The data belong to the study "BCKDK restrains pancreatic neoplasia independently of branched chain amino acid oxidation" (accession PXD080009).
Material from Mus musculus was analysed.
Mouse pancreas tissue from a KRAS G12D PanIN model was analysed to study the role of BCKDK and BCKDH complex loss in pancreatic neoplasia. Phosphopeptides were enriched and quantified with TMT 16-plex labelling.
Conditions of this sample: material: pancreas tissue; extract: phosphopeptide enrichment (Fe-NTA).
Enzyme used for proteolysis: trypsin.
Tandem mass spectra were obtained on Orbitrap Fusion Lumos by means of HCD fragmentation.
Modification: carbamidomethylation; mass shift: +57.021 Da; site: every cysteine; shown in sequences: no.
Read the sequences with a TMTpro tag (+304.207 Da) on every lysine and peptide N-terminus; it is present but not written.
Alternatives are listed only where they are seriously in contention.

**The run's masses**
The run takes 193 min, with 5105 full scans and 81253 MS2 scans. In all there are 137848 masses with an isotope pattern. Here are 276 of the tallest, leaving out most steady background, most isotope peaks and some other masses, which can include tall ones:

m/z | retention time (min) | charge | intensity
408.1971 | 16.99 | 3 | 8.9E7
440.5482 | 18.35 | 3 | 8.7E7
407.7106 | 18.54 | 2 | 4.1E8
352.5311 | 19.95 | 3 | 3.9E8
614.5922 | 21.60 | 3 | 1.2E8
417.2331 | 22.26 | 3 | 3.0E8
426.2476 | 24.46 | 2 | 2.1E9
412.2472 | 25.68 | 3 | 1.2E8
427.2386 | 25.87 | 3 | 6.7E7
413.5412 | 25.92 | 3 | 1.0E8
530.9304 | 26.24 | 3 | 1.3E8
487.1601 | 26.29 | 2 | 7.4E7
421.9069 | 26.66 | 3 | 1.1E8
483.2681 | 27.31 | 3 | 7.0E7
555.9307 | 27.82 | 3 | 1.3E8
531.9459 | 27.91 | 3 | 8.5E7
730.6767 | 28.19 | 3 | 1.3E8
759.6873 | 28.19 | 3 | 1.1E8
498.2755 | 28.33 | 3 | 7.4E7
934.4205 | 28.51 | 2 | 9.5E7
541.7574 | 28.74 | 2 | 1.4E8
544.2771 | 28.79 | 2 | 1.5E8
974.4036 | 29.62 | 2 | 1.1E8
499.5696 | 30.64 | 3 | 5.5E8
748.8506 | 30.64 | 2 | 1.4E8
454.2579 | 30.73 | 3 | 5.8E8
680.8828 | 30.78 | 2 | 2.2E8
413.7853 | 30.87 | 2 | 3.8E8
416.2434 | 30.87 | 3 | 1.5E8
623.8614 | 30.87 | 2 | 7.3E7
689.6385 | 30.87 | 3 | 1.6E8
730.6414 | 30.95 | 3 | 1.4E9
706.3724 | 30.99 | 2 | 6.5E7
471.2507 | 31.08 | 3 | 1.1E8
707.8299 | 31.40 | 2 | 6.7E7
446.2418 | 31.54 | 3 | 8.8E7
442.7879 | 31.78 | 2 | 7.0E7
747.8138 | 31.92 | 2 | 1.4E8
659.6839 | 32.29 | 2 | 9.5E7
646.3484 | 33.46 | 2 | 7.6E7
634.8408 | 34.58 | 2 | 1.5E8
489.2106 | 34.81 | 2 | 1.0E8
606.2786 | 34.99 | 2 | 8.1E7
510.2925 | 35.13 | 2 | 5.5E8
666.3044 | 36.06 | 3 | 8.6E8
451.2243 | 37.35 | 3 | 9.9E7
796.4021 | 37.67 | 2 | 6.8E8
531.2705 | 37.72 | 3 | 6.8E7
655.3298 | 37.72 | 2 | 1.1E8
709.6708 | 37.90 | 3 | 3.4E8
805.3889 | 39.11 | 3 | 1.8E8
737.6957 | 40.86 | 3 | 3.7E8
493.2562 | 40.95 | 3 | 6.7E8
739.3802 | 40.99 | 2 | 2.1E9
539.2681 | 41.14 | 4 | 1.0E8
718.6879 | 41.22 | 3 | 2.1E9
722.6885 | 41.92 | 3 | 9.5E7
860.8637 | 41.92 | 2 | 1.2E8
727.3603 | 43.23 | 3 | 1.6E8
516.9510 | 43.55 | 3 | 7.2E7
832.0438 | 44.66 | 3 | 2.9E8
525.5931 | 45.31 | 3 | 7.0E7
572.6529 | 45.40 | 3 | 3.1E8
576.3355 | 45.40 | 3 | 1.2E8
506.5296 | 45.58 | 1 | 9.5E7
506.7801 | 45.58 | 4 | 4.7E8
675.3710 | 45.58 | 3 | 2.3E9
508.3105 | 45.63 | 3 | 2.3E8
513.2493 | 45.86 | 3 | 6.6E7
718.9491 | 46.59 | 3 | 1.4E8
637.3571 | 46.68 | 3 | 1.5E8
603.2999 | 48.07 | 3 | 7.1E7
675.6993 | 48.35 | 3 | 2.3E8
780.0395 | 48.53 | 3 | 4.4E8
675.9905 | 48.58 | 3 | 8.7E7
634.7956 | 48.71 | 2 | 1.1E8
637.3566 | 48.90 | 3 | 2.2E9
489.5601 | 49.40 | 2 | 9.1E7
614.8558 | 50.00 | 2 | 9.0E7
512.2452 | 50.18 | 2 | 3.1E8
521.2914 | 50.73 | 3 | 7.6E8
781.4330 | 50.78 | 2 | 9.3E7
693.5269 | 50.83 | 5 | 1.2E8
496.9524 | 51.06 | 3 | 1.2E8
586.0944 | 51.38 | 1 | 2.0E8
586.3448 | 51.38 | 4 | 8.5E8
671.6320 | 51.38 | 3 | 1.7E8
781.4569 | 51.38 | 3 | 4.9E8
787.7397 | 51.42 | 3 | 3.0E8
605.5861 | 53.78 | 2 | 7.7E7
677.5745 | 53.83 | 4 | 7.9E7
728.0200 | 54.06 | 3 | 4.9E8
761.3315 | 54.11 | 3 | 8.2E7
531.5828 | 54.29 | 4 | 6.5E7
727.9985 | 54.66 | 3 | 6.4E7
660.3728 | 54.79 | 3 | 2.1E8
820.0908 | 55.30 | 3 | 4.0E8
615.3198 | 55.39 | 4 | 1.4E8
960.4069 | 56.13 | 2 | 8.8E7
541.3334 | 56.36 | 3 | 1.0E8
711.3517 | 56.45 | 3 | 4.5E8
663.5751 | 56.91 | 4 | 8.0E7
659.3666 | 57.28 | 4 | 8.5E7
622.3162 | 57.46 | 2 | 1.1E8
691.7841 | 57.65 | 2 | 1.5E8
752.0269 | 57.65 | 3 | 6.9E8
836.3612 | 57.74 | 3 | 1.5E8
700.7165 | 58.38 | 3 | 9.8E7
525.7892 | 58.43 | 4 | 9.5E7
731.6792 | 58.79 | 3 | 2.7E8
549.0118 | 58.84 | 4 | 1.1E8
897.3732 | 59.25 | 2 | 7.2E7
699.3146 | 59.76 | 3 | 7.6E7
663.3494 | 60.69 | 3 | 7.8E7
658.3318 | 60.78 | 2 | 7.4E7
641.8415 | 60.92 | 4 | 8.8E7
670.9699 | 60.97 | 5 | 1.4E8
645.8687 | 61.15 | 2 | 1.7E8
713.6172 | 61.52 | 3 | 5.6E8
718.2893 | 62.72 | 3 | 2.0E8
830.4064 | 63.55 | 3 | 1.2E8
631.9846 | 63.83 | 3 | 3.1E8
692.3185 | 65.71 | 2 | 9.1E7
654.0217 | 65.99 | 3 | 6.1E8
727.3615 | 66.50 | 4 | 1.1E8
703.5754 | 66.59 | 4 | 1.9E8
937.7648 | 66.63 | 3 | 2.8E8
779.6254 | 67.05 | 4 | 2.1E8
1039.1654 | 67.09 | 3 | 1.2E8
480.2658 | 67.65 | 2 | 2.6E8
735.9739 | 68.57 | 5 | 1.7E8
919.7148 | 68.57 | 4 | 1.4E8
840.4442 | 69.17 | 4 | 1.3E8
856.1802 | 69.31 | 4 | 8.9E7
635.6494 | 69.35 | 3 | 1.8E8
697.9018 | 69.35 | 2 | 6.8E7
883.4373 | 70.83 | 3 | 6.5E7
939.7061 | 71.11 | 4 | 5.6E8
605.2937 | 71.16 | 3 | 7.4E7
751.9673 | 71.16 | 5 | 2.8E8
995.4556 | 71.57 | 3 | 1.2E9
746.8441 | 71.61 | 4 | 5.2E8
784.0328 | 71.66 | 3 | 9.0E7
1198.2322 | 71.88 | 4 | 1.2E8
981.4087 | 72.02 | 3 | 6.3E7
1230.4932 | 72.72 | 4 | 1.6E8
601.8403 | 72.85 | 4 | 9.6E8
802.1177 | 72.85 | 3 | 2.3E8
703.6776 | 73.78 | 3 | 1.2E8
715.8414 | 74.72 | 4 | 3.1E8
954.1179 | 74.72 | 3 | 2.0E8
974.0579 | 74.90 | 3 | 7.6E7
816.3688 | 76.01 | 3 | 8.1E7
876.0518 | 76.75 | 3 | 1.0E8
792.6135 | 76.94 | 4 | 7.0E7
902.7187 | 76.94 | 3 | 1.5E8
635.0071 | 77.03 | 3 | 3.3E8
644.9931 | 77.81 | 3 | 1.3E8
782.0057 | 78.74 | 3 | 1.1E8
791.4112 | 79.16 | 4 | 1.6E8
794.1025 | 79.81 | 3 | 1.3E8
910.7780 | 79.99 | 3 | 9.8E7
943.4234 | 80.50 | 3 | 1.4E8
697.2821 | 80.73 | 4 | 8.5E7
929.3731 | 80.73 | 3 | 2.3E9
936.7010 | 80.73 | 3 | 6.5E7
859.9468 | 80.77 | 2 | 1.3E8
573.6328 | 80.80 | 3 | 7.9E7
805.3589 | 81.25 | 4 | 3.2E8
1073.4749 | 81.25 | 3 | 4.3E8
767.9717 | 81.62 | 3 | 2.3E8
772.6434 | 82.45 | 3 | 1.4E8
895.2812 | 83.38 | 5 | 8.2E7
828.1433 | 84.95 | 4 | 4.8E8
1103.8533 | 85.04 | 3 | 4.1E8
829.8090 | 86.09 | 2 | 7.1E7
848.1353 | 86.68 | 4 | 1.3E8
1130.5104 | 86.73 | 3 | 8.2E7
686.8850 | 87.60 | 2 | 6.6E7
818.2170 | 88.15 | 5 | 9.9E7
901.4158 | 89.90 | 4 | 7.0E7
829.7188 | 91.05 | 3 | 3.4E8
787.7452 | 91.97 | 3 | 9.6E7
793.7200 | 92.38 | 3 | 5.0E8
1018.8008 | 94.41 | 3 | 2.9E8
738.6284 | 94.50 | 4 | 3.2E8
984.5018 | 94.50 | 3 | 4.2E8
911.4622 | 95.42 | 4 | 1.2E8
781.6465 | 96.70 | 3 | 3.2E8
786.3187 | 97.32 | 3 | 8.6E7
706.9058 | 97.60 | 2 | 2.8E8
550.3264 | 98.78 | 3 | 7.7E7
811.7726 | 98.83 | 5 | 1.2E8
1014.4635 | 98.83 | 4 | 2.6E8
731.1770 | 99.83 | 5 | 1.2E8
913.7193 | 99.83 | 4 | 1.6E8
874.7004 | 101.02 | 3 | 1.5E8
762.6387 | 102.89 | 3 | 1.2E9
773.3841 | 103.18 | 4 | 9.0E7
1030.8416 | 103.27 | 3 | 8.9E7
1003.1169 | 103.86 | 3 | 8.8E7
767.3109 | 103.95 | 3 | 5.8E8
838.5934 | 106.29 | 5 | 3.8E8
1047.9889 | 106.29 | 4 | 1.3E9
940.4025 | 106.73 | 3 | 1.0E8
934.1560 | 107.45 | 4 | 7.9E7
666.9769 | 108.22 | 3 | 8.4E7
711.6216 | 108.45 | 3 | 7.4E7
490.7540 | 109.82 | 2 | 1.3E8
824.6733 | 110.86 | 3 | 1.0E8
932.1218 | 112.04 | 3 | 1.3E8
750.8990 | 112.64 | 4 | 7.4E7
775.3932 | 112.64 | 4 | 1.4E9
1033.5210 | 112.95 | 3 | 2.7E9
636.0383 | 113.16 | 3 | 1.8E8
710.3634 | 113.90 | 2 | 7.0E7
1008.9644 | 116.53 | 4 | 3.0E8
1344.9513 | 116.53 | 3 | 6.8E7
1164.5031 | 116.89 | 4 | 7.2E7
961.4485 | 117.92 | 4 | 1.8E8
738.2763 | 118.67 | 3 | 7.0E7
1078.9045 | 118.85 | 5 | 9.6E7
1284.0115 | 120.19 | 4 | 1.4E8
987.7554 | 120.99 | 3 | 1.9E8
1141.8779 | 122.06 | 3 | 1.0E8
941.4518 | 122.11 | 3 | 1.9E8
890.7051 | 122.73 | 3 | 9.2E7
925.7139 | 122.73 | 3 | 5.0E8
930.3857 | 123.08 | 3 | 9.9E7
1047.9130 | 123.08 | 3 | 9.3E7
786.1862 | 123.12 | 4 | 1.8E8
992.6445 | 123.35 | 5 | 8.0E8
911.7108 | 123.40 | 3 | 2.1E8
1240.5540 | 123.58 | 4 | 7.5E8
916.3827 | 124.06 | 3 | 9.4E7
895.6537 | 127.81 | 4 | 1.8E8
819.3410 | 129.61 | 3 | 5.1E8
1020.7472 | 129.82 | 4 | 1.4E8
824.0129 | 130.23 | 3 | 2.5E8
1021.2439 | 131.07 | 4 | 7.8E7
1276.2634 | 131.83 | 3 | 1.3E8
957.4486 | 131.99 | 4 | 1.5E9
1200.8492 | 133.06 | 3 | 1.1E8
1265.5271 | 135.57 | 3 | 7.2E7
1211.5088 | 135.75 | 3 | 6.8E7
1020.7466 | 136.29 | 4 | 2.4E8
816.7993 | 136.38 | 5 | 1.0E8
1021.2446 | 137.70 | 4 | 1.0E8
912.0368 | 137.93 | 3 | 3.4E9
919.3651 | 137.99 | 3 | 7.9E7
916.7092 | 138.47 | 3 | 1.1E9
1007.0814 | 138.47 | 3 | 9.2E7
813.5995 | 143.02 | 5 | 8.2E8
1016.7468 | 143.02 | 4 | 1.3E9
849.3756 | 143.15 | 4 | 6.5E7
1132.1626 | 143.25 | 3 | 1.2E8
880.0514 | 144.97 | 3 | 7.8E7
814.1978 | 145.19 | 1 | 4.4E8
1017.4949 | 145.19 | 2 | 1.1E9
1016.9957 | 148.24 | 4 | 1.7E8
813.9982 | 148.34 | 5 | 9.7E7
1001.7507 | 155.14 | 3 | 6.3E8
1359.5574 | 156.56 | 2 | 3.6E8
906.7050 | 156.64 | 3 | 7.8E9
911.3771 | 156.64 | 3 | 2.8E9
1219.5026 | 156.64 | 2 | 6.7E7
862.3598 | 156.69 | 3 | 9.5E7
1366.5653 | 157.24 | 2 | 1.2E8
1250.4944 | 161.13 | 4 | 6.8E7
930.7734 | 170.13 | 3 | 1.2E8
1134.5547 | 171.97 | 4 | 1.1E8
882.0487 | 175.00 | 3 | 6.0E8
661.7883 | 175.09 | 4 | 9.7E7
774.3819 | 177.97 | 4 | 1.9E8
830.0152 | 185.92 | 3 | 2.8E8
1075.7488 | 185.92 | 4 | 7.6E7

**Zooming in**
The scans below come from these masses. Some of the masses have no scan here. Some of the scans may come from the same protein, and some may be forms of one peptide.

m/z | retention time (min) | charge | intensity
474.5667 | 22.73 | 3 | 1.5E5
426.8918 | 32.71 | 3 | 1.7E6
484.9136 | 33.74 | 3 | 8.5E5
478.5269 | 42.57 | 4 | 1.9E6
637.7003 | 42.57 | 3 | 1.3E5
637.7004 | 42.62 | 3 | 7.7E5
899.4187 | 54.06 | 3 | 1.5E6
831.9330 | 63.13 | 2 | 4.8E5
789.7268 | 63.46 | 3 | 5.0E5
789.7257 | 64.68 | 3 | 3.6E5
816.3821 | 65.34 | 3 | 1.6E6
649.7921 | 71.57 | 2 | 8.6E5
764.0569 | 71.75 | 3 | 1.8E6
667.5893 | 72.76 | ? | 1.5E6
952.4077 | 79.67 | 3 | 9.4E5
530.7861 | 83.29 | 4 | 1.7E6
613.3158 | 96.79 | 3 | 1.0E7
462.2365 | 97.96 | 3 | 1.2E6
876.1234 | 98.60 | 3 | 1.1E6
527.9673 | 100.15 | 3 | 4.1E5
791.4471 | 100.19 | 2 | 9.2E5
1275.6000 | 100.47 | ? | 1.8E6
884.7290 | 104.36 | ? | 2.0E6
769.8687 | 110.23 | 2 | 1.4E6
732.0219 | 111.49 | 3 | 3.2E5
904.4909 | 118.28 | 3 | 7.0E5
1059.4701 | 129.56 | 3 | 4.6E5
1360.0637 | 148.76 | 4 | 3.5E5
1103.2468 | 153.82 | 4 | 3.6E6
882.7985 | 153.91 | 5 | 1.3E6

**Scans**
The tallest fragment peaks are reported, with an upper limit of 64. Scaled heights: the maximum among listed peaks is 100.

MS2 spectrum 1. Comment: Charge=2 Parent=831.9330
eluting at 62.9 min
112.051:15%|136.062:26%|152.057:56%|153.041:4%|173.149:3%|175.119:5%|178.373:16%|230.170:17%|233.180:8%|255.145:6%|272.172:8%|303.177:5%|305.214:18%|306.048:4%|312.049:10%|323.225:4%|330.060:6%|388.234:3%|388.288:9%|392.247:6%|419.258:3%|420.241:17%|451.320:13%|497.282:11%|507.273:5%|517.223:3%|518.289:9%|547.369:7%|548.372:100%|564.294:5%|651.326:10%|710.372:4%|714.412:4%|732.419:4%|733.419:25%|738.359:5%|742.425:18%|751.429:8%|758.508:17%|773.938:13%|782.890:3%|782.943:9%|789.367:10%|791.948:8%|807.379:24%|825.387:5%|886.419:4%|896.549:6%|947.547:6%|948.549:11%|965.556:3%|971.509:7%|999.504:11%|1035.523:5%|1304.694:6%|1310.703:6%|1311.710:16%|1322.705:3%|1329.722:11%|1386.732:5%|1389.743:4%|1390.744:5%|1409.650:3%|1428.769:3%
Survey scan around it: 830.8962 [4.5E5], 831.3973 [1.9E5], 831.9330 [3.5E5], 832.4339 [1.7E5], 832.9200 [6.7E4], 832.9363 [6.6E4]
Explained peaks:
451.320: y1 +K
548.372: y2 +P
758.508: y4 +PL
420.241: b1 +D
507.273: b2 +S
564.294: b3 +G
651.326: b4 +S
738.359: b5 +S
807.379: b6-H3PO4
392.247: a1
782.943: p-H3PO4++
305.214: cleaved tag
Candidates, best first:
  DSGSSS[+79.9663]PLPK - 98%

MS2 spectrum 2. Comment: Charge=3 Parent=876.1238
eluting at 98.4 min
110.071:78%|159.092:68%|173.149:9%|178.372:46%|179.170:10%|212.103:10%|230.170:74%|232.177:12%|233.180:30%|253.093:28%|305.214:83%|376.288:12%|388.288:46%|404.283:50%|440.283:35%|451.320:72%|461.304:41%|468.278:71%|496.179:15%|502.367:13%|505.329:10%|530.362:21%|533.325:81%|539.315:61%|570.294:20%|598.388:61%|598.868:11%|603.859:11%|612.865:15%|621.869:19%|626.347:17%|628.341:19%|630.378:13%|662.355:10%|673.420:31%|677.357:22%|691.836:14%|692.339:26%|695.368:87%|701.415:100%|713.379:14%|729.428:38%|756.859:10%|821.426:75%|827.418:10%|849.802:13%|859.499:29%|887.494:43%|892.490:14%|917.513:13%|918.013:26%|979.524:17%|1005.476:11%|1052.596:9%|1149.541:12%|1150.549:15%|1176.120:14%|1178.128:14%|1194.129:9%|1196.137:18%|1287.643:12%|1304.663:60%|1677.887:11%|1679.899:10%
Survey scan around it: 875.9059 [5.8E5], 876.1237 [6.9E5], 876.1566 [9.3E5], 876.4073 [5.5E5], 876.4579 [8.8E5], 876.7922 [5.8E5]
Explained peaks:
451.320: y1 +K
598.388: y2 +F
729.428: y3 +M
892.490: y4 +Y
979.524: y5 +S
1304.663: y8 +PNN
917.513: y10++ +PK
468.278: b1 +Y
539.315: b2 +A
626.347: b3 +S
1287.643: y8-NH3
695.368: b4-H3PO4
612.865: b6-H3PO4++
440.283: a1
305.214: cleaved tag
918.013: y10++ 13C
Candidates, best first:
  YASS[+79.9663]PKPNNSYMFK - 99%

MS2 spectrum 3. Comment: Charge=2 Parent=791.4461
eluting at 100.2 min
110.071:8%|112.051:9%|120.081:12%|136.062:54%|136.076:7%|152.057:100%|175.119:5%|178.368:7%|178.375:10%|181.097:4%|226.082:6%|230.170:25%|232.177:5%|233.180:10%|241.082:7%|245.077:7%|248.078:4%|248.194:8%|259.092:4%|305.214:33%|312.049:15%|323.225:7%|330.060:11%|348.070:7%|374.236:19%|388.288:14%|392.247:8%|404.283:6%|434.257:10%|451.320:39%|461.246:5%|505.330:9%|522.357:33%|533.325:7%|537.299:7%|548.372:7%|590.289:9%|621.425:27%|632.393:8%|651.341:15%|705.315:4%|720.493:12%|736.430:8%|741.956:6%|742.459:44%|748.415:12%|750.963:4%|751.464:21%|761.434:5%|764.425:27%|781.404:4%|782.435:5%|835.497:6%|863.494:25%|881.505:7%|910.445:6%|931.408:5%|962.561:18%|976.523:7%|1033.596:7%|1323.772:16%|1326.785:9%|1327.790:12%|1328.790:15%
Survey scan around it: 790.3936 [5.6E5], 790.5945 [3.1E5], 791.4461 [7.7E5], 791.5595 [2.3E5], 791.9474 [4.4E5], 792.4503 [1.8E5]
Explained peaks:
451.320: y1 +K
522.357: y2 +A
621.425: y3 +V
720.493: y4 +V
505.330: y2-NH3
537.299: b2-H3PO4
651.341: b3-H3PO4
764.425: b4-H3PO4
863.494: b5-H3PO4
962.561: b6-H3PO4
1033.596: b7-H3PO4
742.459: p-H3PO4++
782.435: p-H2O++
136.076: Y immonium
305.214: cleaved tag
Candidates, best first:
  S[+79.9663]YNLVVAK - 99%

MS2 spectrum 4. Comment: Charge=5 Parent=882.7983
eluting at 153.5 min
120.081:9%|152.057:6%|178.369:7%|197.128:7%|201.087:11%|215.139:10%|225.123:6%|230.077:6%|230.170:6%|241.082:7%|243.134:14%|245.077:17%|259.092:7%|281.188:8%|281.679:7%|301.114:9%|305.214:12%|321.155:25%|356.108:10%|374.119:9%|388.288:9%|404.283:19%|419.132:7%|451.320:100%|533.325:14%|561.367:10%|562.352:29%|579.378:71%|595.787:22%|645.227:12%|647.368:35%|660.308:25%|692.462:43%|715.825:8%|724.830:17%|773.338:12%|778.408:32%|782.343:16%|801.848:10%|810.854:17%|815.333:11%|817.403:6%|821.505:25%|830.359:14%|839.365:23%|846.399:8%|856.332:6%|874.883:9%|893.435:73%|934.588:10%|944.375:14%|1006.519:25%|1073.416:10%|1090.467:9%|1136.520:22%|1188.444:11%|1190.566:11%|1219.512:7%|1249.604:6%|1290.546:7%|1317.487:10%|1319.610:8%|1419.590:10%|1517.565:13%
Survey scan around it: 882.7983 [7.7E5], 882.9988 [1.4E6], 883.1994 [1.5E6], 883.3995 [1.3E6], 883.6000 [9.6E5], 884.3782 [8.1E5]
Explained peaks:
451.320: y1 +K
579.378: y2 +Q
692.462: y3 +L
821.505: y4 +E
934.588: y5 +L
404.283: b1 +V
533.325: b2 +E
647.368: b3 +N
778.408: b4 +M
893.435: b5 +D
1006.519: b6 +I
561.367: y2-H2O
562.352: y2-NH3
281.679: y2-NH3++
1190.566: b8-H3PO4
1319.610: b9-H3PO4
201.087: internal-EA
215.139: internal-LE-CO
225.123: internal-LE-H2O
230.077: internal-DGG
241.082: internal-EE-H2O
243.134: internal-LE
245.077: internal-DE
259.092: internal-EE
301.114: internal-DGGA
356.108: internal-DEE-H2O
374.119: internal-DEE
419.132: internal-PPGS[+79.9663]
645.227: internal-PPGS[+79.9663]PE
305.214: cleaved tag
Candidates, best first:
  VENMDIS[+79.9663]DEEDGGALPPGS[+79.9663]PEGLEEDEAELELQK - 90%

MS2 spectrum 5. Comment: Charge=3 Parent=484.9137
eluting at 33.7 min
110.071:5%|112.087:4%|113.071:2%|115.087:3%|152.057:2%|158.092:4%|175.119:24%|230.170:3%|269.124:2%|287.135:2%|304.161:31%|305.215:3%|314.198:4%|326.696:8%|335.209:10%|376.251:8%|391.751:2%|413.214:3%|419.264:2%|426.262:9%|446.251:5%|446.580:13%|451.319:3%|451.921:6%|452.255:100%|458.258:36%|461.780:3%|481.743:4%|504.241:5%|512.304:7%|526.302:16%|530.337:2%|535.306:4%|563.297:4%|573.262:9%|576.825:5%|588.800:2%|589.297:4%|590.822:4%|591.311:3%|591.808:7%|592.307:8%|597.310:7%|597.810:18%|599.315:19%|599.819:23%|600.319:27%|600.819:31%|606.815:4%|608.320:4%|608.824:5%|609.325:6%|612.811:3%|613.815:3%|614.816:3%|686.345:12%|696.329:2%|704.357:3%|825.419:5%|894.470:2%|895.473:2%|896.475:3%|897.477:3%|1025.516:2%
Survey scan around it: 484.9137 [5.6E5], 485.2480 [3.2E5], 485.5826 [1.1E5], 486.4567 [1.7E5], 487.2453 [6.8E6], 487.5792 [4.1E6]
Explained peaks:
175.119: y1 +R
304.161: y2 +E
504.241: y4 +AE
376.251: b1 +A
335.209: b3++ +HR
391.751: b4++ +L
158.092: y1-NH3
287.135: y2-NH3
573.262: y5-H3PO4
686.345: y6-H3PO4
326.696: b3-NH3++
426.262: b5-H3PO4++
461.780: b6-H3PO4++
526.302: b7-H3PO4++
590.822: b8-H3PO4++
452.255: p-H3PO4+++
110.071: H immonium
112.087: R-NH3 immonium
305.215: cleaved tag
Candidates, best first:
  AHRLS[+79.9663]AEER - 99%

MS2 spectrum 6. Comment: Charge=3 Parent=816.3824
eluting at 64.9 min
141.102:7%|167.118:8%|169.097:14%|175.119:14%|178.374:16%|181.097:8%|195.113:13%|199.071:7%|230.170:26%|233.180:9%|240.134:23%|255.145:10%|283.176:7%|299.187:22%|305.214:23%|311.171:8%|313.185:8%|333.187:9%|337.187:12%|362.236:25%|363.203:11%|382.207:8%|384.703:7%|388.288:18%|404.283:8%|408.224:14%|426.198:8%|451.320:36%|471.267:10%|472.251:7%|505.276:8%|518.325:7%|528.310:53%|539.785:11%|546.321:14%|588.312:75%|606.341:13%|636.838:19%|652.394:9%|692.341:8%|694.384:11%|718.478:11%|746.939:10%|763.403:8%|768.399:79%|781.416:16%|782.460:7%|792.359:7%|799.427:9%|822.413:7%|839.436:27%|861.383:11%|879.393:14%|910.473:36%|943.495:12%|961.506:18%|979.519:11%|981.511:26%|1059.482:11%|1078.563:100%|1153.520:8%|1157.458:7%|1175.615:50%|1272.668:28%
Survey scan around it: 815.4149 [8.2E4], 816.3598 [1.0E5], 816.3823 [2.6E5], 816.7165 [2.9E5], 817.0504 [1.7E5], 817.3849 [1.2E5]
Explained peaks:
175.119: y1 +R
471.267: y4 +QAP
768.399: y7 +PAE
384.703: y7++
839.436: y8 +A
910.473: y9 +A
981.511: y10 +A
1078.563: y11 +P
539.785: y11++
1175.615: y12 +P
588.312: y12++
1272.668: y13 +P
636.838: y13++
362.236: b1 +G
255.145: y2-NH3
822.413: y8-NH3
528.310: b3-H3PO4
792.359: b5-H2O
879.393: b6-H3PO4
1157.458: b8-H2O
141.102: internal-PA-CO
167.118: internal-PP-CO
169.097: internal-PA
195.113: internal-PP
240.134: internal-PAA
311.171: internal-PAAA
337.187: internal-PPAA
363.203: internal-PPPA
408.224: internal-PPAAA
426.198: internal-PAEQ
505.276: internal-PPPAAA
305.214: cleaved tag
Candidates, best first:
  GPS[+79.9663]PSS[+79.9663]PTPPPAAAPAEQAPR - 35%
  GPS[+79.9663]PS[+79.9663]SPTPPPAAAPAEQAPR - 25%
  GPS[+79.9663]PSSPT[+79.9663]PPPAAAPAEQAPR - 20%
  GPSPS[+79.9663]S[+79.9663]PTPPPAAAPAEQAPR - 10%
The site of the modification is ambiguous.

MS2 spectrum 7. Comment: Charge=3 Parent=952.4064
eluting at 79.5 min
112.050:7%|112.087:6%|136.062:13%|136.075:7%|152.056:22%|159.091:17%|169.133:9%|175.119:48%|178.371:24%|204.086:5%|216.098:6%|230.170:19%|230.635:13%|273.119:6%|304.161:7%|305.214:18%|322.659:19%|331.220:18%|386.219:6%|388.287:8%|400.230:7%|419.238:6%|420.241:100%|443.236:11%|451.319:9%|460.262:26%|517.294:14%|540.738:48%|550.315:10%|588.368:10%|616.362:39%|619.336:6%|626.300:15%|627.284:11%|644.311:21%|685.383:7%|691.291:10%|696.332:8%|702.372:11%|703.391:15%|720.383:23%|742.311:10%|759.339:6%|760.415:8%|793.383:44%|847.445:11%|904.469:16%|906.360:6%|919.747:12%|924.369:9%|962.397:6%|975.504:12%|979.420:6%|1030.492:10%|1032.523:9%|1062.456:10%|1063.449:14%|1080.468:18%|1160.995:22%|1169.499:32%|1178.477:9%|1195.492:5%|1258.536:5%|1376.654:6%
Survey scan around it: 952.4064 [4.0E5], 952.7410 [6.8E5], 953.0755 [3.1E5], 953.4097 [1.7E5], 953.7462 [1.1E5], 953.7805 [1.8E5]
Explained peaks:
175.119: y1 +R
331.220: y2 +R
460.262: y3 +E
230.635: y3++
420.241: b1 +D
517.294: b2 +P
616.362: b3 +V
703.391: b4 +S
760.415: b5 +G
847.445: b6 +S
904.469: b7 +G
975.504: b8 +A
1032.523: b9 +G
1376.654: b12 +NTE
443.236: y3-NH3
644.311: y5-H3PO4
322.659: y5-H3PO4++
759.339: y6-H3PO4
979.420: y8-H3PO4
1080.468: y9-H3PO4
540.738: y9-H3PO4++
1195.492: y10-H3PO4
691.291: y11-H3PO4++
1169.499: y22-H3PO4++
685.383: b4-H2O
588.368: a3
919.747: p-H3PO4+++
216.098: internal-NT
273.119: internal-GNT
112.087: R-NH3 immonium
136.075: Y immonium
159.091: W immonium
305.214: cleaved tag
Candidates, best first:
  DPVSGSGAGNTEWDTGYDS[+79.9663]DERR - 99%

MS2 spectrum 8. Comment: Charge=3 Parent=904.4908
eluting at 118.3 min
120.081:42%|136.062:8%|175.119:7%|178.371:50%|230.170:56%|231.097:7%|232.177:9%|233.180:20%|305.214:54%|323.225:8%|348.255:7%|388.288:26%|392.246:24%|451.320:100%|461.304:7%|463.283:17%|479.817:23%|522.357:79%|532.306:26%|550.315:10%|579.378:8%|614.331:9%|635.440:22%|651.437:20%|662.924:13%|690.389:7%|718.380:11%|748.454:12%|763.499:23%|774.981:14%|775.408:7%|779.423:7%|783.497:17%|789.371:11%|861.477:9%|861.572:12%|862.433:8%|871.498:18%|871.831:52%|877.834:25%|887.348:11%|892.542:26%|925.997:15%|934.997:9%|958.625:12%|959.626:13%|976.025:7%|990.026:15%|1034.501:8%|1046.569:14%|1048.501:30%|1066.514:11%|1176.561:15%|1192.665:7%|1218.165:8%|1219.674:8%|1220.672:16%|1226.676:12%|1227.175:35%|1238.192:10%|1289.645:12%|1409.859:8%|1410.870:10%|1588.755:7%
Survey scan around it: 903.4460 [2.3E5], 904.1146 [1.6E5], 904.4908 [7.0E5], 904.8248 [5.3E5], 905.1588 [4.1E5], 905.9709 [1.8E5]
Explained peaks:
451.320: y1 +K
522.357: y2 +A
635.440: y3 +I
763.499: y4 +Q
892.542: y5 +E
662.924: y6++ +K
783.497: y8++ +QL
392.246: b1 +S
463.283: b2 +A
550.315: b3 +S
774.981: y8-NH3++
532.306: b3-H2O
718.380: b4-H2O
775.408: b5-H2O
862.433: b6-H3PO4
1048.501: b8-H3PO4
1176.561: b9-H3PO4
1289.645: b10-H3PO4
861.477: b11-H3PO4++
925.997: b12-H3PO4++
990.026: b13-H3PO4++
1046.569: b14-H3PO4++
871.831: p-H3PO4+++
305.214: cleaved tag
Candidates, best first:
  SASWGS[+79.9663]ADQLKEQIAK - 60%
  SAS[+79.9663]WGSADQLKEQIAK - 40%
The site of the modification is ambiguous.

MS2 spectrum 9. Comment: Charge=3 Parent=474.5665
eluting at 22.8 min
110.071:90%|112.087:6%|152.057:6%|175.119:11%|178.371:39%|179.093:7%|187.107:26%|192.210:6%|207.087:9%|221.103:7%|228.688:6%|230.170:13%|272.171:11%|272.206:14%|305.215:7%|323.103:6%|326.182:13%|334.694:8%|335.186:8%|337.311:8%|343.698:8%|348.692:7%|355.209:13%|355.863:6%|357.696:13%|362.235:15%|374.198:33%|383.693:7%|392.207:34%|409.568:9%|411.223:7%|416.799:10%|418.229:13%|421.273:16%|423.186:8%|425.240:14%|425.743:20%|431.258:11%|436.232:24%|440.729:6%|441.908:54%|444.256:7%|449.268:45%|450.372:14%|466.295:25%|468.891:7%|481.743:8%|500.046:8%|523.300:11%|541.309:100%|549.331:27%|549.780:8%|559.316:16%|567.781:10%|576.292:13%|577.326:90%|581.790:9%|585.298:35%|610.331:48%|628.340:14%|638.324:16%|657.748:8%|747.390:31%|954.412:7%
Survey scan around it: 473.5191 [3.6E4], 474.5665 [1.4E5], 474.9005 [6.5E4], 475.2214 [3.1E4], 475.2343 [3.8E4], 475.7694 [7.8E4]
Explained peaks:
187.107: y2 +PA
444.256: y4 +TR
541.309: y5 +P
423.186: y7++ +HS[+79.9663]
362.235: b1 +G
449.268: b2 +S
577.326: b3 +Q
357.696: b4++ +H
326.182: y3-NH3
523.300: y5-H2O
610.331: y6-H3PO4
747.390: y7-H3PO4
374.198: y7-H3PO4++
481.743: y9-H3PO4++
431.258: b2-H2O
559.316: b3-H2O
348.692: b4-H2O++
392.207: b5-H3PO4++
440.729: b6-H3PO4++
421.273: a2
549.331: a3
441.908: p-H3PO4+++
468.891: p-NH3+++
355.209: internal-PTR
110.071: H immonium
112.087: R-NH3 immonium
305.215: cleaved tag
Candidates, best first:
  GSQHS[+79.9663]PTRPA - 99%

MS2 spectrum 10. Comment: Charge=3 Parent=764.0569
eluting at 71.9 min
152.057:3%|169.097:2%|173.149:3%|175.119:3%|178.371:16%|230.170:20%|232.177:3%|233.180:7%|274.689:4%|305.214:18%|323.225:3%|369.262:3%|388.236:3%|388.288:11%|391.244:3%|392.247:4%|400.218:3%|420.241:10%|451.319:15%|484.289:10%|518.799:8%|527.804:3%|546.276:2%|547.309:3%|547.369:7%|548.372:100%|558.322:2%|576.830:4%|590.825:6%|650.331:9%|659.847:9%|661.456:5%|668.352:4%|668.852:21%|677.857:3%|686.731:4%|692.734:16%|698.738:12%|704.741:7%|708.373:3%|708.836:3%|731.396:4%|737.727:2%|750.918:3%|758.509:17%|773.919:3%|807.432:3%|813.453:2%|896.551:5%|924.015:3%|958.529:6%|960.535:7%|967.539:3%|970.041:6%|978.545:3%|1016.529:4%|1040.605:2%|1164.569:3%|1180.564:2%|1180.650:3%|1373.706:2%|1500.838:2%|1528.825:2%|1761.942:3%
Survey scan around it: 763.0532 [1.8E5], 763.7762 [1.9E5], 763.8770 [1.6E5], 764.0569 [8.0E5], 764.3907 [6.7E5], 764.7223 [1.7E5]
Relative to scan 1, the neutral mass is about 627.30 Da heavier. Recurring here: scan 1's b1, y1, y2 and y4.
Explained peaks:
451.319: y1 +K
548.372: y2 +P
274.689: y2++
661.456: y3 +L
758.509: y4 +P
420.241: b1 +D
484.289: b3++ +KD
518.799: b4-H3PO4++
547.309: b5-H3PO4++
1180.650: b6-H3PO4
590.825: b6-H3PO4++
392.247: a1
731.396: p-H3PO4+++
305.214: cleaved tag
Candidates, best first:
  DKDS[+79.9663]GSSS[+79.9663]PLPK - 80%
  DKDS[+79.9663]GSS[+79.9663]SPLPK - 15%
The site of the modification is ambiguous.

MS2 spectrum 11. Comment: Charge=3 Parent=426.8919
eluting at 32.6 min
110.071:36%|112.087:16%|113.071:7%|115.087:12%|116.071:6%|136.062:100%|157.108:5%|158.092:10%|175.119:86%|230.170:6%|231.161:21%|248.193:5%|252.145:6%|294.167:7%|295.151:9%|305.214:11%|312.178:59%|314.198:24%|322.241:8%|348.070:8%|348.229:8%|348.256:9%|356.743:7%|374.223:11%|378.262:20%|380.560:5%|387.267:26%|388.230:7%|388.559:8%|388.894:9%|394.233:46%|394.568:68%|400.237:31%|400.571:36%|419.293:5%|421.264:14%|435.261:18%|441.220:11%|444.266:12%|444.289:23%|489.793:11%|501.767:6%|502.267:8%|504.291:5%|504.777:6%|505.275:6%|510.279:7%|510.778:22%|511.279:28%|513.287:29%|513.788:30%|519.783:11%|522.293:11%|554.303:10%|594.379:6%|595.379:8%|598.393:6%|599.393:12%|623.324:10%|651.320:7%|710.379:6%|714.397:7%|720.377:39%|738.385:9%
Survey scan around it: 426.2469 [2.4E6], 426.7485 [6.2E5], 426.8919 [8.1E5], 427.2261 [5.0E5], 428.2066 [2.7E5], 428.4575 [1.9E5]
Explained peaks:
175.119: y1 +R
312.178: y2 +H
441.220: y3 +E
554.303: y4 +L
231.161: b1++ +R
157.108: y1-H2O
158.092: y1-NH3
294.167: y2-H2O
295.151: y2-NH3
623.324: y5-H3PO4
720.377: y6-H3PO4
314.198: b3-H3PO4++
435.261: b5-H3PO4++
394.233: p-H3PO4+++
110.071: H immonium
112.087: R-NH3 immonium
305.214: cleaved tag
Candidates, best first:
  RPS[+79.9663]LEHR - 99%

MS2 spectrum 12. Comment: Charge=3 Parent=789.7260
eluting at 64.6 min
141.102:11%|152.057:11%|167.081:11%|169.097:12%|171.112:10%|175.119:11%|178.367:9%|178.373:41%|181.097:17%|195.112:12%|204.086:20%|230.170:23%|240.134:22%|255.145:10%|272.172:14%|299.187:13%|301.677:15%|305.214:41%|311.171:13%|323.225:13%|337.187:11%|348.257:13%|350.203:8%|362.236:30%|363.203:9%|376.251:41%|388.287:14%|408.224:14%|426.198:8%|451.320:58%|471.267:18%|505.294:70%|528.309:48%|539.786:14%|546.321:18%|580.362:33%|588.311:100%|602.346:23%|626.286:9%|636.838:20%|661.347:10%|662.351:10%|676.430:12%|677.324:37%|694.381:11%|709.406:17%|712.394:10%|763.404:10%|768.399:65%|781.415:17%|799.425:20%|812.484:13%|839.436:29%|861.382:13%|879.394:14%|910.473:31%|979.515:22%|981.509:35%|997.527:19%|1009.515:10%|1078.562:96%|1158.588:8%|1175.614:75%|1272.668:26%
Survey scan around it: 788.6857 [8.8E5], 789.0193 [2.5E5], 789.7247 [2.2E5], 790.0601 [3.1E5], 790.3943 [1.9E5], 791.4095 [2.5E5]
Explained peaks:
175.119: y1 +R
272.172: y2 +P
471.267: y4 +QA
768.399: y7 +PAE
839.436: y8 +A
910.473: y9 +A
981.509: y10 +A
1078.562: y11 +P
539.786: y11++
1175.614: y12 +P
588.311: y12++
1272.668: y13 +P
636.838: y13++
362.236: b1 +G
626.286: b3 +PS[+79.9663]
255.145: y2-NH3
1158.588: y12-NH3
528.309: b3-H3PO4
712.394: b5-H3PO4
799.425: b6-H3PO4
879.394: b6-H2O
997.527: b8-H3PO4
141.102: internal-PA-CO
169.097: internal-PA
195.112: internal-PP
240.134: internal-PAA
311.171: internal-PAAA
337.187: internal-PPAA
363.203: internal-PPPA
408.224: internal-PPAAA
426.198: internal-PAEQ
305.214: cleaved tag
Candidates, best first:
  GPS[+79.9663]PSSPTPPPAAAPAEQAPR - 65%
  GPSPSS[+79.9663]PTPPPAAAPAEQAPR - 20%
  GPSPS[+79.9663]SPTPPPAAAPAEQAPR - 15%
The site of the modification is ambiguous.

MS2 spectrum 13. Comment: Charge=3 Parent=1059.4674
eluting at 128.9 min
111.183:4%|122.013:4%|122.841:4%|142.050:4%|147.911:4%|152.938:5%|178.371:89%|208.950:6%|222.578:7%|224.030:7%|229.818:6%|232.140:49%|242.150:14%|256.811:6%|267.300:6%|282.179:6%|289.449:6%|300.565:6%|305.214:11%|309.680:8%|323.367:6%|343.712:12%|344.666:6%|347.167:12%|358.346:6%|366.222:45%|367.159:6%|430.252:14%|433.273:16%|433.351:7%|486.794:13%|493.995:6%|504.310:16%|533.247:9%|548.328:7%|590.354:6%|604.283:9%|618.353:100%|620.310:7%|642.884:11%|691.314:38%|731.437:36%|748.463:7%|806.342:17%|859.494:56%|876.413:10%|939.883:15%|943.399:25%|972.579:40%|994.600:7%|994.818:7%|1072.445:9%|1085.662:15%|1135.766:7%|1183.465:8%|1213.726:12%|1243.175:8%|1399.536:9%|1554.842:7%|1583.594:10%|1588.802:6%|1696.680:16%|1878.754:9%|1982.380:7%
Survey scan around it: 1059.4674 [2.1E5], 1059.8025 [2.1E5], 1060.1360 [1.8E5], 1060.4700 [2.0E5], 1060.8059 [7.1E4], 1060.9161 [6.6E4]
Explained peaks:
232.140: y2 +GR
347.167: y3 +D
533.247: y4 +W
604.283: y5 +A
691.314: y6 +S
806.342: y7 +D
943.399: y8 +H
1072.445: y9 +E
433.273: b2 +GA
504.310: b3 +A
618.353: b4 +N
731.437: b5 +L
859.494: b6 +Q
972.579: b7 +L
1085.662: b8 +I
1213.726: b9 +Q
1183.465: y10-H2O
590.354: a4
242.150: internal-LQ
305.214: cleaved tag
Candidates, best first:
  GAANLQLIQALS[+79.9663]DS[+79.9663]EEEHDSAWDGR - 99%

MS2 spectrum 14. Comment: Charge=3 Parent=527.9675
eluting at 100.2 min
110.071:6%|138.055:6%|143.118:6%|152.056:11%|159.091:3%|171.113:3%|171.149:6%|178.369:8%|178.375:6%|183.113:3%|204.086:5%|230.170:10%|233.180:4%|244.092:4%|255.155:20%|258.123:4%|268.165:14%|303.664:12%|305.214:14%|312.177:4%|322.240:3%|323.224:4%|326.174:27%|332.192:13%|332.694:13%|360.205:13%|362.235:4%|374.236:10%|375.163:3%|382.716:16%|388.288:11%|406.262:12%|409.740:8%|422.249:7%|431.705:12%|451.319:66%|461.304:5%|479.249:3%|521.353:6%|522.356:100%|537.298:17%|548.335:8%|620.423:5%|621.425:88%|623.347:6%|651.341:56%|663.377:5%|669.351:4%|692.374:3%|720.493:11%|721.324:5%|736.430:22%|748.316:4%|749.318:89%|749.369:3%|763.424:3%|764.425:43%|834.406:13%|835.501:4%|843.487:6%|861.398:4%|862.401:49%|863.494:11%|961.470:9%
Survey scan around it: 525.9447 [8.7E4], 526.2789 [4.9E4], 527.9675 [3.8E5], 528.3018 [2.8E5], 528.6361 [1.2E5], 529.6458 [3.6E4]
The same neutral mass as scan 3, at another charge and at about the same time. The peaks in common include scan 3's y1, y2, y3 and y4.
Explained peaks:
451.319: y1 +K
522.356: y2 +A
621.425: y3 +V
720.493: y4 +V
749.318: b3 +S[+79.9663]YN
862.401: b4 +L
961.470: b5 +V
537.298: b2-H3PO4
651.341: b3-H3PO4
764.425: b4-H3PO4
863.494: b5-H3PO4
721.324: a3
834.406: a4
143.118: internal-VA-CO
171.113: internal-VA
305.214: cleaved tag
Candidates, best first:
  S[+79.9663]YNLVVAK - 99%

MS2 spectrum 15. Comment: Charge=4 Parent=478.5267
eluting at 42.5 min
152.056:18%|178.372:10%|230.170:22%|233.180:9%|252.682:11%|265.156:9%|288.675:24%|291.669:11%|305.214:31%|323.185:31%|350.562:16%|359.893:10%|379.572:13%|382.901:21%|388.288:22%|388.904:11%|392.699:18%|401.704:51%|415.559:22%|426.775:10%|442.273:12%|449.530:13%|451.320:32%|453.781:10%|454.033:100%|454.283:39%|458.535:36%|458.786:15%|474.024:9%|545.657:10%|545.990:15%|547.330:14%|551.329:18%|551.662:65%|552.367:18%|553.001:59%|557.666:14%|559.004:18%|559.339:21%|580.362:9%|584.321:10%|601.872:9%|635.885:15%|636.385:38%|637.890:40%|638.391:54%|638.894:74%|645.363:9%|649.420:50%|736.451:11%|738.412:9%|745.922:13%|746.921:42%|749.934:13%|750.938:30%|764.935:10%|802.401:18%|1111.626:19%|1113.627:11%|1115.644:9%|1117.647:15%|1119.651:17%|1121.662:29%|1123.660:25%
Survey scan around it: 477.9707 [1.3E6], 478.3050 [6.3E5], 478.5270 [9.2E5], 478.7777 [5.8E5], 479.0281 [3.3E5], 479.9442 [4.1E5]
Explained peaks:
451.320: y1 +K
552.367: y2 +T
649.420: y3 +P
736.451: y4 +S
288.675: b2++ +RD
645.363: b3-H3PO4
323.185: b3-H3PO4++
454.033: p-H3PO4++++
474.024: p-H2O++++
305.214: cleaved tag
454.283: p-H3PO4++++ 13C
Candidates, best first:
  RDS[+79.9663]KSPTK - 95%

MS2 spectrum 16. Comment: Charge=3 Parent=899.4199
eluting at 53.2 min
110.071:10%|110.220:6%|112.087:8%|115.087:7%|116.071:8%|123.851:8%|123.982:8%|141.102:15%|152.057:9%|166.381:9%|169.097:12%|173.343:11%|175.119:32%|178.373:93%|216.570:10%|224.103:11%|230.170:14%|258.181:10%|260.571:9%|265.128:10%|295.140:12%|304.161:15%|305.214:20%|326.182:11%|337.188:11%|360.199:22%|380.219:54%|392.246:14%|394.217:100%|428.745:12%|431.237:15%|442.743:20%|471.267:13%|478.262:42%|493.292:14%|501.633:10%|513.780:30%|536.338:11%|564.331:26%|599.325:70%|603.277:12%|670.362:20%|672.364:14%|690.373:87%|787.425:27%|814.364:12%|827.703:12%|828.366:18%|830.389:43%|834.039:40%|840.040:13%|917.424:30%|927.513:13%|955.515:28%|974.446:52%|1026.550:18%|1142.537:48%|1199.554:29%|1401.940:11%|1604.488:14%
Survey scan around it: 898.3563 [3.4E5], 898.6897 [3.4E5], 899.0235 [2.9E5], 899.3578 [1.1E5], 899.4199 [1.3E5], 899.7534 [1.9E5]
Explained peaks:
175.119: y1 +R
360.199: y4 +GAG
431.237: y5 +A
599.325: y7 +PA
670.362: y8 +A
830.389: y9 +C
917.424: y10 +S
974.446: y11 +G
1142.537: y13 +PA
1199.554: y14 +G
392.246: b1 +S
493.292: b2 +T
564.331: b3 +A
690.373: b5-H3PO4
787.425: b6-H3PO4
955.515: b8-H3PO4
1026.550: b9-H3PO4
536.338: a3
141.102: internal-PA-CO
169.097: internal-PA
337.188: internal-PPAA
112.087: R-NH3 immonium
305.214: cleaved tag
Candidates, best first:
  STAGS[+79.9663]PPAAAGSGTGPAGSCAPAAGAGR - 99%

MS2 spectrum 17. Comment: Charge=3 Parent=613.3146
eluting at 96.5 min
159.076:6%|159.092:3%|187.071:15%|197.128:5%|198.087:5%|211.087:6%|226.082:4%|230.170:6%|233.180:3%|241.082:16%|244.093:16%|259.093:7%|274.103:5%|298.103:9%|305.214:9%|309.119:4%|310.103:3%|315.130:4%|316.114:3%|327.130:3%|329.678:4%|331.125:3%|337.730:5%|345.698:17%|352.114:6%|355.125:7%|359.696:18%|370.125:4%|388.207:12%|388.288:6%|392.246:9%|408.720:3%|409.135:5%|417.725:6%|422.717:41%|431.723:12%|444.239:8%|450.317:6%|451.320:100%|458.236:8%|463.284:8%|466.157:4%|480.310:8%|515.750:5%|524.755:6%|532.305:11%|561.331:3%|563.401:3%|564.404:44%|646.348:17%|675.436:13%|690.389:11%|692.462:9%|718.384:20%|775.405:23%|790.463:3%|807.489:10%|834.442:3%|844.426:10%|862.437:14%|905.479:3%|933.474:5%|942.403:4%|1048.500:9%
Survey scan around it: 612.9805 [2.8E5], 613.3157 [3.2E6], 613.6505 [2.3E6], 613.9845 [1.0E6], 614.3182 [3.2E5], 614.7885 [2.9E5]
Explained peaks:
451.320: y1 +K
564.404: y2 +L
692.462: y3 +Q
807.489: y4 +D
392.246: b1 +S
463.284: b2 +A
675.436: y3-NH3
790.463: y4-NH3
532.305: b3-H3PO4
718.384: b4-H3PO4
775.405: b5-H3PO4
862.437: b6-H3PO4
942.403: b6-H2O
933.474: b7-H3PO4
1048.500: b8-H3PO4
159.076: internal-SA
187.071: internal-AD
244.093: internal-DQ
274.103: internal-SAD
315.130: internal-ADQ
331.125: internal-GSAD
159.092: W immonium
305.214: cleaved tag
Candidates, best first:
  SAS[+79.9663]WGSADQLK - 99%

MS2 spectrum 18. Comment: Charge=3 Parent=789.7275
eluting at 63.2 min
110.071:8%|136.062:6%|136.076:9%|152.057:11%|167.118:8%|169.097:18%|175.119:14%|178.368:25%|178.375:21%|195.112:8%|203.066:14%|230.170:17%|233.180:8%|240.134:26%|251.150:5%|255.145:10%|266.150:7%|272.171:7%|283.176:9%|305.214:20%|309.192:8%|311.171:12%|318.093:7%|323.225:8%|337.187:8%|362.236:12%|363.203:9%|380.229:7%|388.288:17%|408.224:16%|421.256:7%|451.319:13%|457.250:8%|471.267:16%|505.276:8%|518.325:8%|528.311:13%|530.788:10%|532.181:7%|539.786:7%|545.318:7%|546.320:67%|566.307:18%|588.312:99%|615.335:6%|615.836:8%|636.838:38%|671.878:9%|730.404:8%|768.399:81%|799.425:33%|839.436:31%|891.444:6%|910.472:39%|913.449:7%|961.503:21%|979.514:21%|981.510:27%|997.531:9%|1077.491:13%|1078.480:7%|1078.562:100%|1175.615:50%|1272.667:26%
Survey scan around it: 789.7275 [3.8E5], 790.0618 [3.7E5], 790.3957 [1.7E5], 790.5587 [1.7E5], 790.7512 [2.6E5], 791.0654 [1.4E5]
Explained peaks:
175.119: y1 +R
272.171: y2 +P
471.267: y4 +QA
768.399: y7 +PAE
839.436: y8 +A
910.472: y9 +A
981.510: y10 +A
1078.562: y11 +P
539.786: y11++
1175.615: y12 +P
588.312: y12++
1272.667: y13 +P
636.838: y13++
362.236: b1 +G
546.320: b3 +PS
730.404: b5 +PS
255.145: y2-NH3
528.311: b3-H2O
799.425: b6-H3PO4
997.531: b8-H3PO4
1077.491: b8-H2O
518.325: a3
167.118: internal-PP-CO
169.097: internal-PA
195.112: internal-PP
240.134: internal-PAA
266.150: internal-PPA
311.171: internal-PAAA
337.187: internal-PPAA
363.203: internal-PPPA
408.224: internal-PPAAA
505.276: internal-PPPAAA
305.214: cleaved tag
Candidates, best first:
  GPSPSS[+79.9663]PTPPPAAAPAEQAPR - 95%

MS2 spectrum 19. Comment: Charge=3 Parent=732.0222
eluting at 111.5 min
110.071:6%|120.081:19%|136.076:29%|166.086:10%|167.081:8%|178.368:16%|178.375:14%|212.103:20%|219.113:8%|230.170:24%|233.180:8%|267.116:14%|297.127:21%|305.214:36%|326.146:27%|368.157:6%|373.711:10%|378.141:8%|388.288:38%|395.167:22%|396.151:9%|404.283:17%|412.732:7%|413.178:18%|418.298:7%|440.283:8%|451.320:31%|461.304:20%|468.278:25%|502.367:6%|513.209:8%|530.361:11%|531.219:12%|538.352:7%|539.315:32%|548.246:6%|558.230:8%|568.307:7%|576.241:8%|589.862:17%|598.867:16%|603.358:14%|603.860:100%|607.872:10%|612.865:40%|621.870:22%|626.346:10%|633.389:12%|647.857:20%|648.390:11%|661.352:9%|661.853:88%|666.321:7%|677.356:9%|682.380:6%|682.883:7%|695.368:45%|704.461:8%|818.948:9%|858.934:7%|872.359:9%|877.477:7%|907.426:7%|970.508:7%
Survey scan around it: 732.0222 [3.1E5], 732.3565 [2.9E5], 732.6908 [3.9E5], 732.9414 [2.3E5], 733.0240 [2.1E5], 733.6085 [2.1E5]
Compared with scan 2, the neutral mass is about 432.30 Da lighter. The peaks in common include scan 2's b1, b2 and b3. Shifted by that mass: scan 2's y2 to 166.086 (y1 here), y3 to 297.127 (y2 here), y8 to 872.359 (y7 here).
Explained peaks:
166.086: y1 +F
297.127: y2 +M
872.359: y7
468.278: b1 +Y
539.315: b2 +A
626.346: b3 +S
661.853: b6++ +S[+79.9663]PK
695.368: b4-H3PO4
612.865: b6-H3PO4++
818.948: b10-H3PO4++
858.934: b10-H2O++
440.283: a1
326.146: internal-PNN
413.178: internal-PNNS
576.241: internal-PNNSY
120.081: F immonium
136.076: Y immonium
305.214: cleaved tag
Candidates, best first:
  YASS[+79.9663]PKPNNSYMF - 98%

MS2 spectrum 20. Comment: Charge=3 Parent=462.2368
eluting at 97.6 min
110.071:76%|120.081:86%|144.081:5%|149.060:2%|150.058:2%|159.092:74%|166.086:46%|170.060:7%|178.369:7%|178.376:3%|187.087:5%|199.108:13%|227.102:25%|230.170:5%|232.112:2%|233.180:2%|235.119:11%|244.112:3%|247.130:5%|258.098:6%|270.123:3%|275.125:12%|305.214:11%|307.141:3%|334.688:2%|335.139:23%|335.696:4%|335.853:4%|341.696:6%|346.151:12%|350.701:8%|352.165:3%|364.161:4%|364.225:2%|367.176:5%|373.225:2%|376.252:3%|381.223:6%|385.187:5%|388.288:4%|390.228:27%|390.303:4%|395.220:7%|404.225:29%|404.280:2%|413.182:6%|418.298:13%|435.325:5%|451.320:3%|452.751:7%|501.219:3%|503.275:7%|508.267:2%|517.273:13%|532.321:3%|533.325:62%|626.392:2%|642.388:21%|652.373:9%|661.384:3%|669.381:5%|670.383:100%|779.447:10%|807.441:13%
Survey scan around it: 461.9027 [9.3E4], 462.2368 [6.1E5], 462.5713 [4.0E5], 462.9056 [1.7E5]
Explained peaks:
166.086: y1 +F
352.165: y2 +W
418.298: b1 +L
533.325: b2 +D
670.383: b3 +H
335.696: b3++
807.441: b4 +H
404.225: b4++
452.751: b5++ +P
517.273: b6++ +E
652.373: b3-H2O
395.220: b4-H2O++
508.267: b6-H2O++
390.303: a1
642.388: a3
779.447: a4
199.108: internal-PE-CO
227.102: internal-PE
235.119: internal-HP
247.130: internal-HH-CO
275.125: internal-HH
346.151: internal-HPE-H2O
364.161: internal-HPE
413.182: internal-PEW
501.219: internal-HHPE
110.071: H immonium
120.081: F immonium
159.092: W immonium
305.214: cleaved tag
Candidates, best first:
  LDHHPEWF - 99%

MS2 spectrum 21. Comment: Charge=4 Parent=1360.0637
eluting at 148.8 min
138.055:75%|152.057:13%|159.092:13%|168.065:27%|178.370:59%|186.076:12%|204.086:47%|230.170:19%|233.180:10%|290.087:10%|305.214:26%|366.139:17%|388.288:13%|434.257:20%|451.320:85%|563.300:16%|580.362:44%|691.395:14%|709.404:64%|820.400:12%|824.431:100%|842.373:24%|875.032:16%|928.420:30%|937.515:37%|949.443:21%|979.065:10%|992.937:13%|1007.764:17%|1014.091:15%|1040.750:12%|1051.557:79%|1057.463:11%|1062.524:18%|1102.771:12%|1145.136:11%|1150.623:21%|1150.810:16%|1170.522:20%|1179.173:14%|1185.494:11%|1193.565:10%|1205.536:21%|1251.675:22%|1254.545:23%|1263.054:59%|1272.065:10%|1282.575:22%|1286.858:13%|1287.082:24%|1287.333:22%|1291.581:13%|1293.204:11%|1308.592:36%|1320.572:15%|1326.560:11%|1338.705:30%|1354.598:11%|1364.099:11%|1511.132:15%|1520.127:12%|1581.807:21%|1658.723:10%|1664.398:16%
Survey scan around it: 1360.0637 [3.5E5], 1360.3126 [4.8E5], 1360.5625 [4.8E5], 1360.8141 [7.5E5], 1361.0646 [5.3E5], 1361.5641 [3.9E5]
Explained peaks:
451.320: y1 +K
580.362: y2 +E
709.404: y3 +E
824.431: y4 +D
937.515: y5 +L
1051.557: y6 +N
1150.623: y7 +V
1251.675: y8 +T
1338.705: y9 +S
1581.807: y11 +GW
434.257: b1 +E
563.300: b2 +E
820.400: b4 +QE
949.443: b5 +E
1062.524: b6 +L
1193.565: b7 +M
1308.592: b8 +D
928.420: b12++
992.937: b13++ +E
1057.463: b14++ +E
691.395: y3-H2O
1205.536: b17-H3PO4++
159.092: W immonium
305.214: cleaved tag
Candidates, best first:
  EEQEELMDFERDEERS[+79.9663]ANGGS[+79.9663]ES[+79.9663]DGEENIGWSTVNLDEEK - 55%

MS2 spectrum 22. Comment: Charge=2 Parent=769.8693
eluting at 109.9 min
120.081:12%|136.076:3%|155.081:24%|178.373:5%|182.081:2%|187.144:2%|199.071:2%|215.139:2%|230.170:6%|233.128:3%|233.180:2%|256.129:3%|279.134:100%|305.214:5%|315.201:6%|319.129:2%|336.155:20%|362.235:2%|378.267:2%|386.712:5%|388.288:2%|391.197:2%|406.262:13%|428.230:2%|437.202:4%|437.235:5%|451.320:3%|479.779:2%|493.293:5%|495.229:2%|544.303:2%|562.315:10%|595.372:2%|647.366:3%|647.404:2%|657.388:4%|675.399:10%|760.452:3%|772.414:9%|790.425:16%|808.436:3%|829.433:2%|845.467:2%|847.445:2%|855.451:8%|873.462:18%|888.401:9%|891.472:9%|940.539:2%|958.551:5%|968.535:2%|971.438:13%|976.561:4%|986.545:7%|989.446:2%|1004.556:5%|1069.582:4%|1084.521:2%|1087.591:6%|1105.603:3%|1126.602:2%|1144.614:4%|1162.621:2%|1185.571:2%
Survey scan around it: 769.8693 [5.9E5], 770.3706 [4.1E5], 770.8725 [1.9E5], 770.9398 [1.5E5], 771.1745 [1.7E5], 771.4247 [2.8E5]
Explained peaks:
182.081: y1 +Y
279.134: y2 +P
336.155: y3 +G
437.202: y4 +T
406.262: b1 +T
493.293: b2 +S
888.401: b5 +S[+79.9663]LD
989.446: b6 +T
562.315: b3-H3PO4
675.399: b4-H3PO4
790.425: b5-H3PO4
891.472: b6-H3PO4
971.438: b6-H2O
1004.556: b7-H3PO4
1084.521: b7-H2O
1105.603: b8-H3PO4
1185.571: b8-H2O
1162.621: b9-H3PO4
378.267: a1
155.081: internal-GP
187.144: internal-TI-CO
215.139: internal-TI
256.129: internal-TGP
136.076: Y immonium
305.214: cleaved tag
Candidates, best first:
  TSS[+79.9663]LDTITGPY - 98%

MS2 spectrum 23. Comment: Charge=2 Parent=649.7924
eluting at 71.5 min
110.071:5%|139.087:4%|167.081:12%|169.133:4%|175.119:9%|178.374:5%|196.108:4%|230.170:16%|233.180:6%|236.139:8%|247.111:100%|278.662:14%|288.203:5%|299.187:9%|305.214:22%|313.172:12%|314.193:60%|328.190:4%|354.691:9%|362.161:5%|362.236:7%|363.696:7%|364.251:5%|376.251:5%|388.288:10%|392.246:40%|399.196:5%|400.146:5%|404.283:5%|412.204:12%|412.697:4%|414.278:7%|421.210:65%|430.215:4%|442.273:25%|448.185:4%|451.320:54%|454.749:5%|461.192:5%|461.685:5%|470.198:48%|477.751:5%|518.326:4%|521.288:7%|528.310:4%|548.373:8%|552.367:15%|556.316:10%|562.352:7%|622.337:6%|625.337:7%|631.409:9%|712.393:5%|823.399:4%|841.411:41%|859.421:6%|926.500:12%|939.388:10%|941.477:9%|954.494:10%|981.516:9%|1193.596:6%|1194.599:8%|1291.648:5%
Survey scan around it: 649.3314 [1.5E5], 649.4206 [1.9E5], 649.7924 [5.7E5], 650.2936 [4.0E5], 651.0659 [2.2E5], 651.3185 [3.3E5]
Explained peaks:
247.111: y2 +PM
442.273: b1 +H
556.316: b2 +N
939.388: b5 +S[+79.9663]TD
470.198: b5++
625.337: b3-H3PO4
363.696: b4-H3PO4++
841.411: b5-H3PO4
421.210: b5-H3PO4++
461.192: b5-H2O++
461.685: b5-NH3++
954.494: b6-H3PO4
477.751: b6-H3PO4++
414.278: a1
110.071: H immonium
305.214: cleaved tag
Candidates, best first:
  HNS[+79.9663]TDLPM - 98%

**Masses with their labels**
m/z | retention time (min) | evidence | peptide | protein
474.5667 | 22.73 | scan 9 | GSQHS[+79.9663]PTRPA | Glcci1
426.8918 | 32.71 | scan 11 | RPS[+79.9663]LEHR | Frs2
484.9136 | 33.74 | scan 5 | AHRLS[+79.9663]AEER | Pcbd1
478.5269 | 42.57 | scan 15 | RDS[+79.9663]KSPTK | Epb41l2
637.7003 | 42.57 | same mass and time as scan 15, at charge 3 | RDS[+79.9663]KSPTK | Epb41l2
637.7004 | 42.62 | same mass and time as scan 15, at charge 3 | RDS[+79.9663]KSPTK | Epb41l2
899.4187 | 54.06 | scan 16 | STAGS[+79.9663]PPAAAGSGTGPAGSCAPAAGAGR | Glcci1
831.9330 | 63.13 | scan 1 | DSGSSS[+79.9663]PLPK | Glcci1
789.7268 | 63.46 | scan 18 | GPSPSS[+79.9663]PTPPPAAAPAEQAPR | Glcci1
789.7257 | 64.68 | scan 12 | GPS[+79.9663]PSSPTPPPAAAPAEQAPR (site uncertain) | Glcci1
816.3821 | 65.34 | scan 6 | GPS[+79.9663]PSS[+79.9663]PTPPPAAAPAEQAPR (site uncertain) | Glcci1
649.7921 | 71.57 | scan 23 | HNS[+79.9663]TDLPM | Frs2
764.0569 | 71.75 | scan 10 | DKDS[+79.9663]GSSS[+79.9663]PLPK (site uncertain) | Glcci1
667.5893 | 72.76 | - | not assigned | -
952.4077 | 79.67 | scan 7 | DPVSGSGAGNTEWDTGYDS[+79.9663]DERR | Frs2
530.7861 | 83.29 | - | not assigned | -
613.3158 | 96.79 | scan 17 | SAS[+79.9663]WGSADQLK | Glcci1
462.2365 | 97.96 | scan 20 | LDHHPEWF | Pcbd1
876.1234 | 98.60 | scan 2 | YASS[+79.9663]PKPNNSYMFK | Glcci1
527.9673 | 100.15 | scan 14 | S[+79.9663]YNLVVAK | Epb41l2
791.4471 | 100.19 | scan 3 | S[+79.9663]YNLVVAK | Epb41l2
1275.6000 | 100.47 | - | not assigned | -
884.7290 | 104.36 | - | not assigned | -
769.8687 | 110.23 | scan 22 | TSS[+79.9663]LDTITGPY | Glcci1
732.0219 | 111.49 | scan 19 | YASS[+79.9663]PKPNNSYMF | Glcci1
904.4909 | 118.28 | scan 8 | SASWGS[+79.9663]ADQLKEQIAK (site uncertain) | a variant or close relative of Glcci1
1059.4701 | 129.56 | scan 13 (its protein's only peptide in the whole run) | GAANLQLIQALS[+79.9663]DS[+79.9663]EEEHDSAWDGR | Dcaf11 (rests on one peptide)
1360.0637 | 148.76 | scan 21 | EEQEELMDFERDEERS[+79.9663]ANGGS[+79.9663]ES[+79.9663]DGEENIGWSTVNLDEEK (uncertain) | Sart1, if the peptide is right
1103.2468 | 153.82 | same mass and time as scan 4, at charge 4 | VENMDIS[+79.9663]DEEDGGALPPGS[+79.9663]PEGLEEDEAELELQK | Sart1
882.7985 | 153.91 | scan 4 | VENMDIS[+79.9663]DEEDGGALPPGS[+79.9663]PEGLEEDEAELELQK | Sart1

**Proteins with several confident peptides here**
- Scans 1, 2, 6, 8, 9, 10, 12, 16, 17, 18, 19 and 22: 10 peptides of Glucocorticoid-induced transcript 1 protein (Glcci1, Q8K3I9) or of its close relatives.
- Scans 3, 14 and 15: 2 peptides of Band 4.1-like protein 2 (Epb41l2, O70318). These scans cover residues 86-93 and 578-585 of its 988 residues.
- Scans 5 and 20: 2 peptides of Pterin-4-alpha-carbinolamine dehydratase (Pcbd1, P61458). These scans cover residues 5-13 and 60-67 of its 104 residues.
- Scans 7, 11 and 23: 3 peptides of Fibroblast growth factor receptor substrate 2 (Frs2, Q8C180). These scans cover residues 274-296, 426-432 and 501-508 of its 508 residues.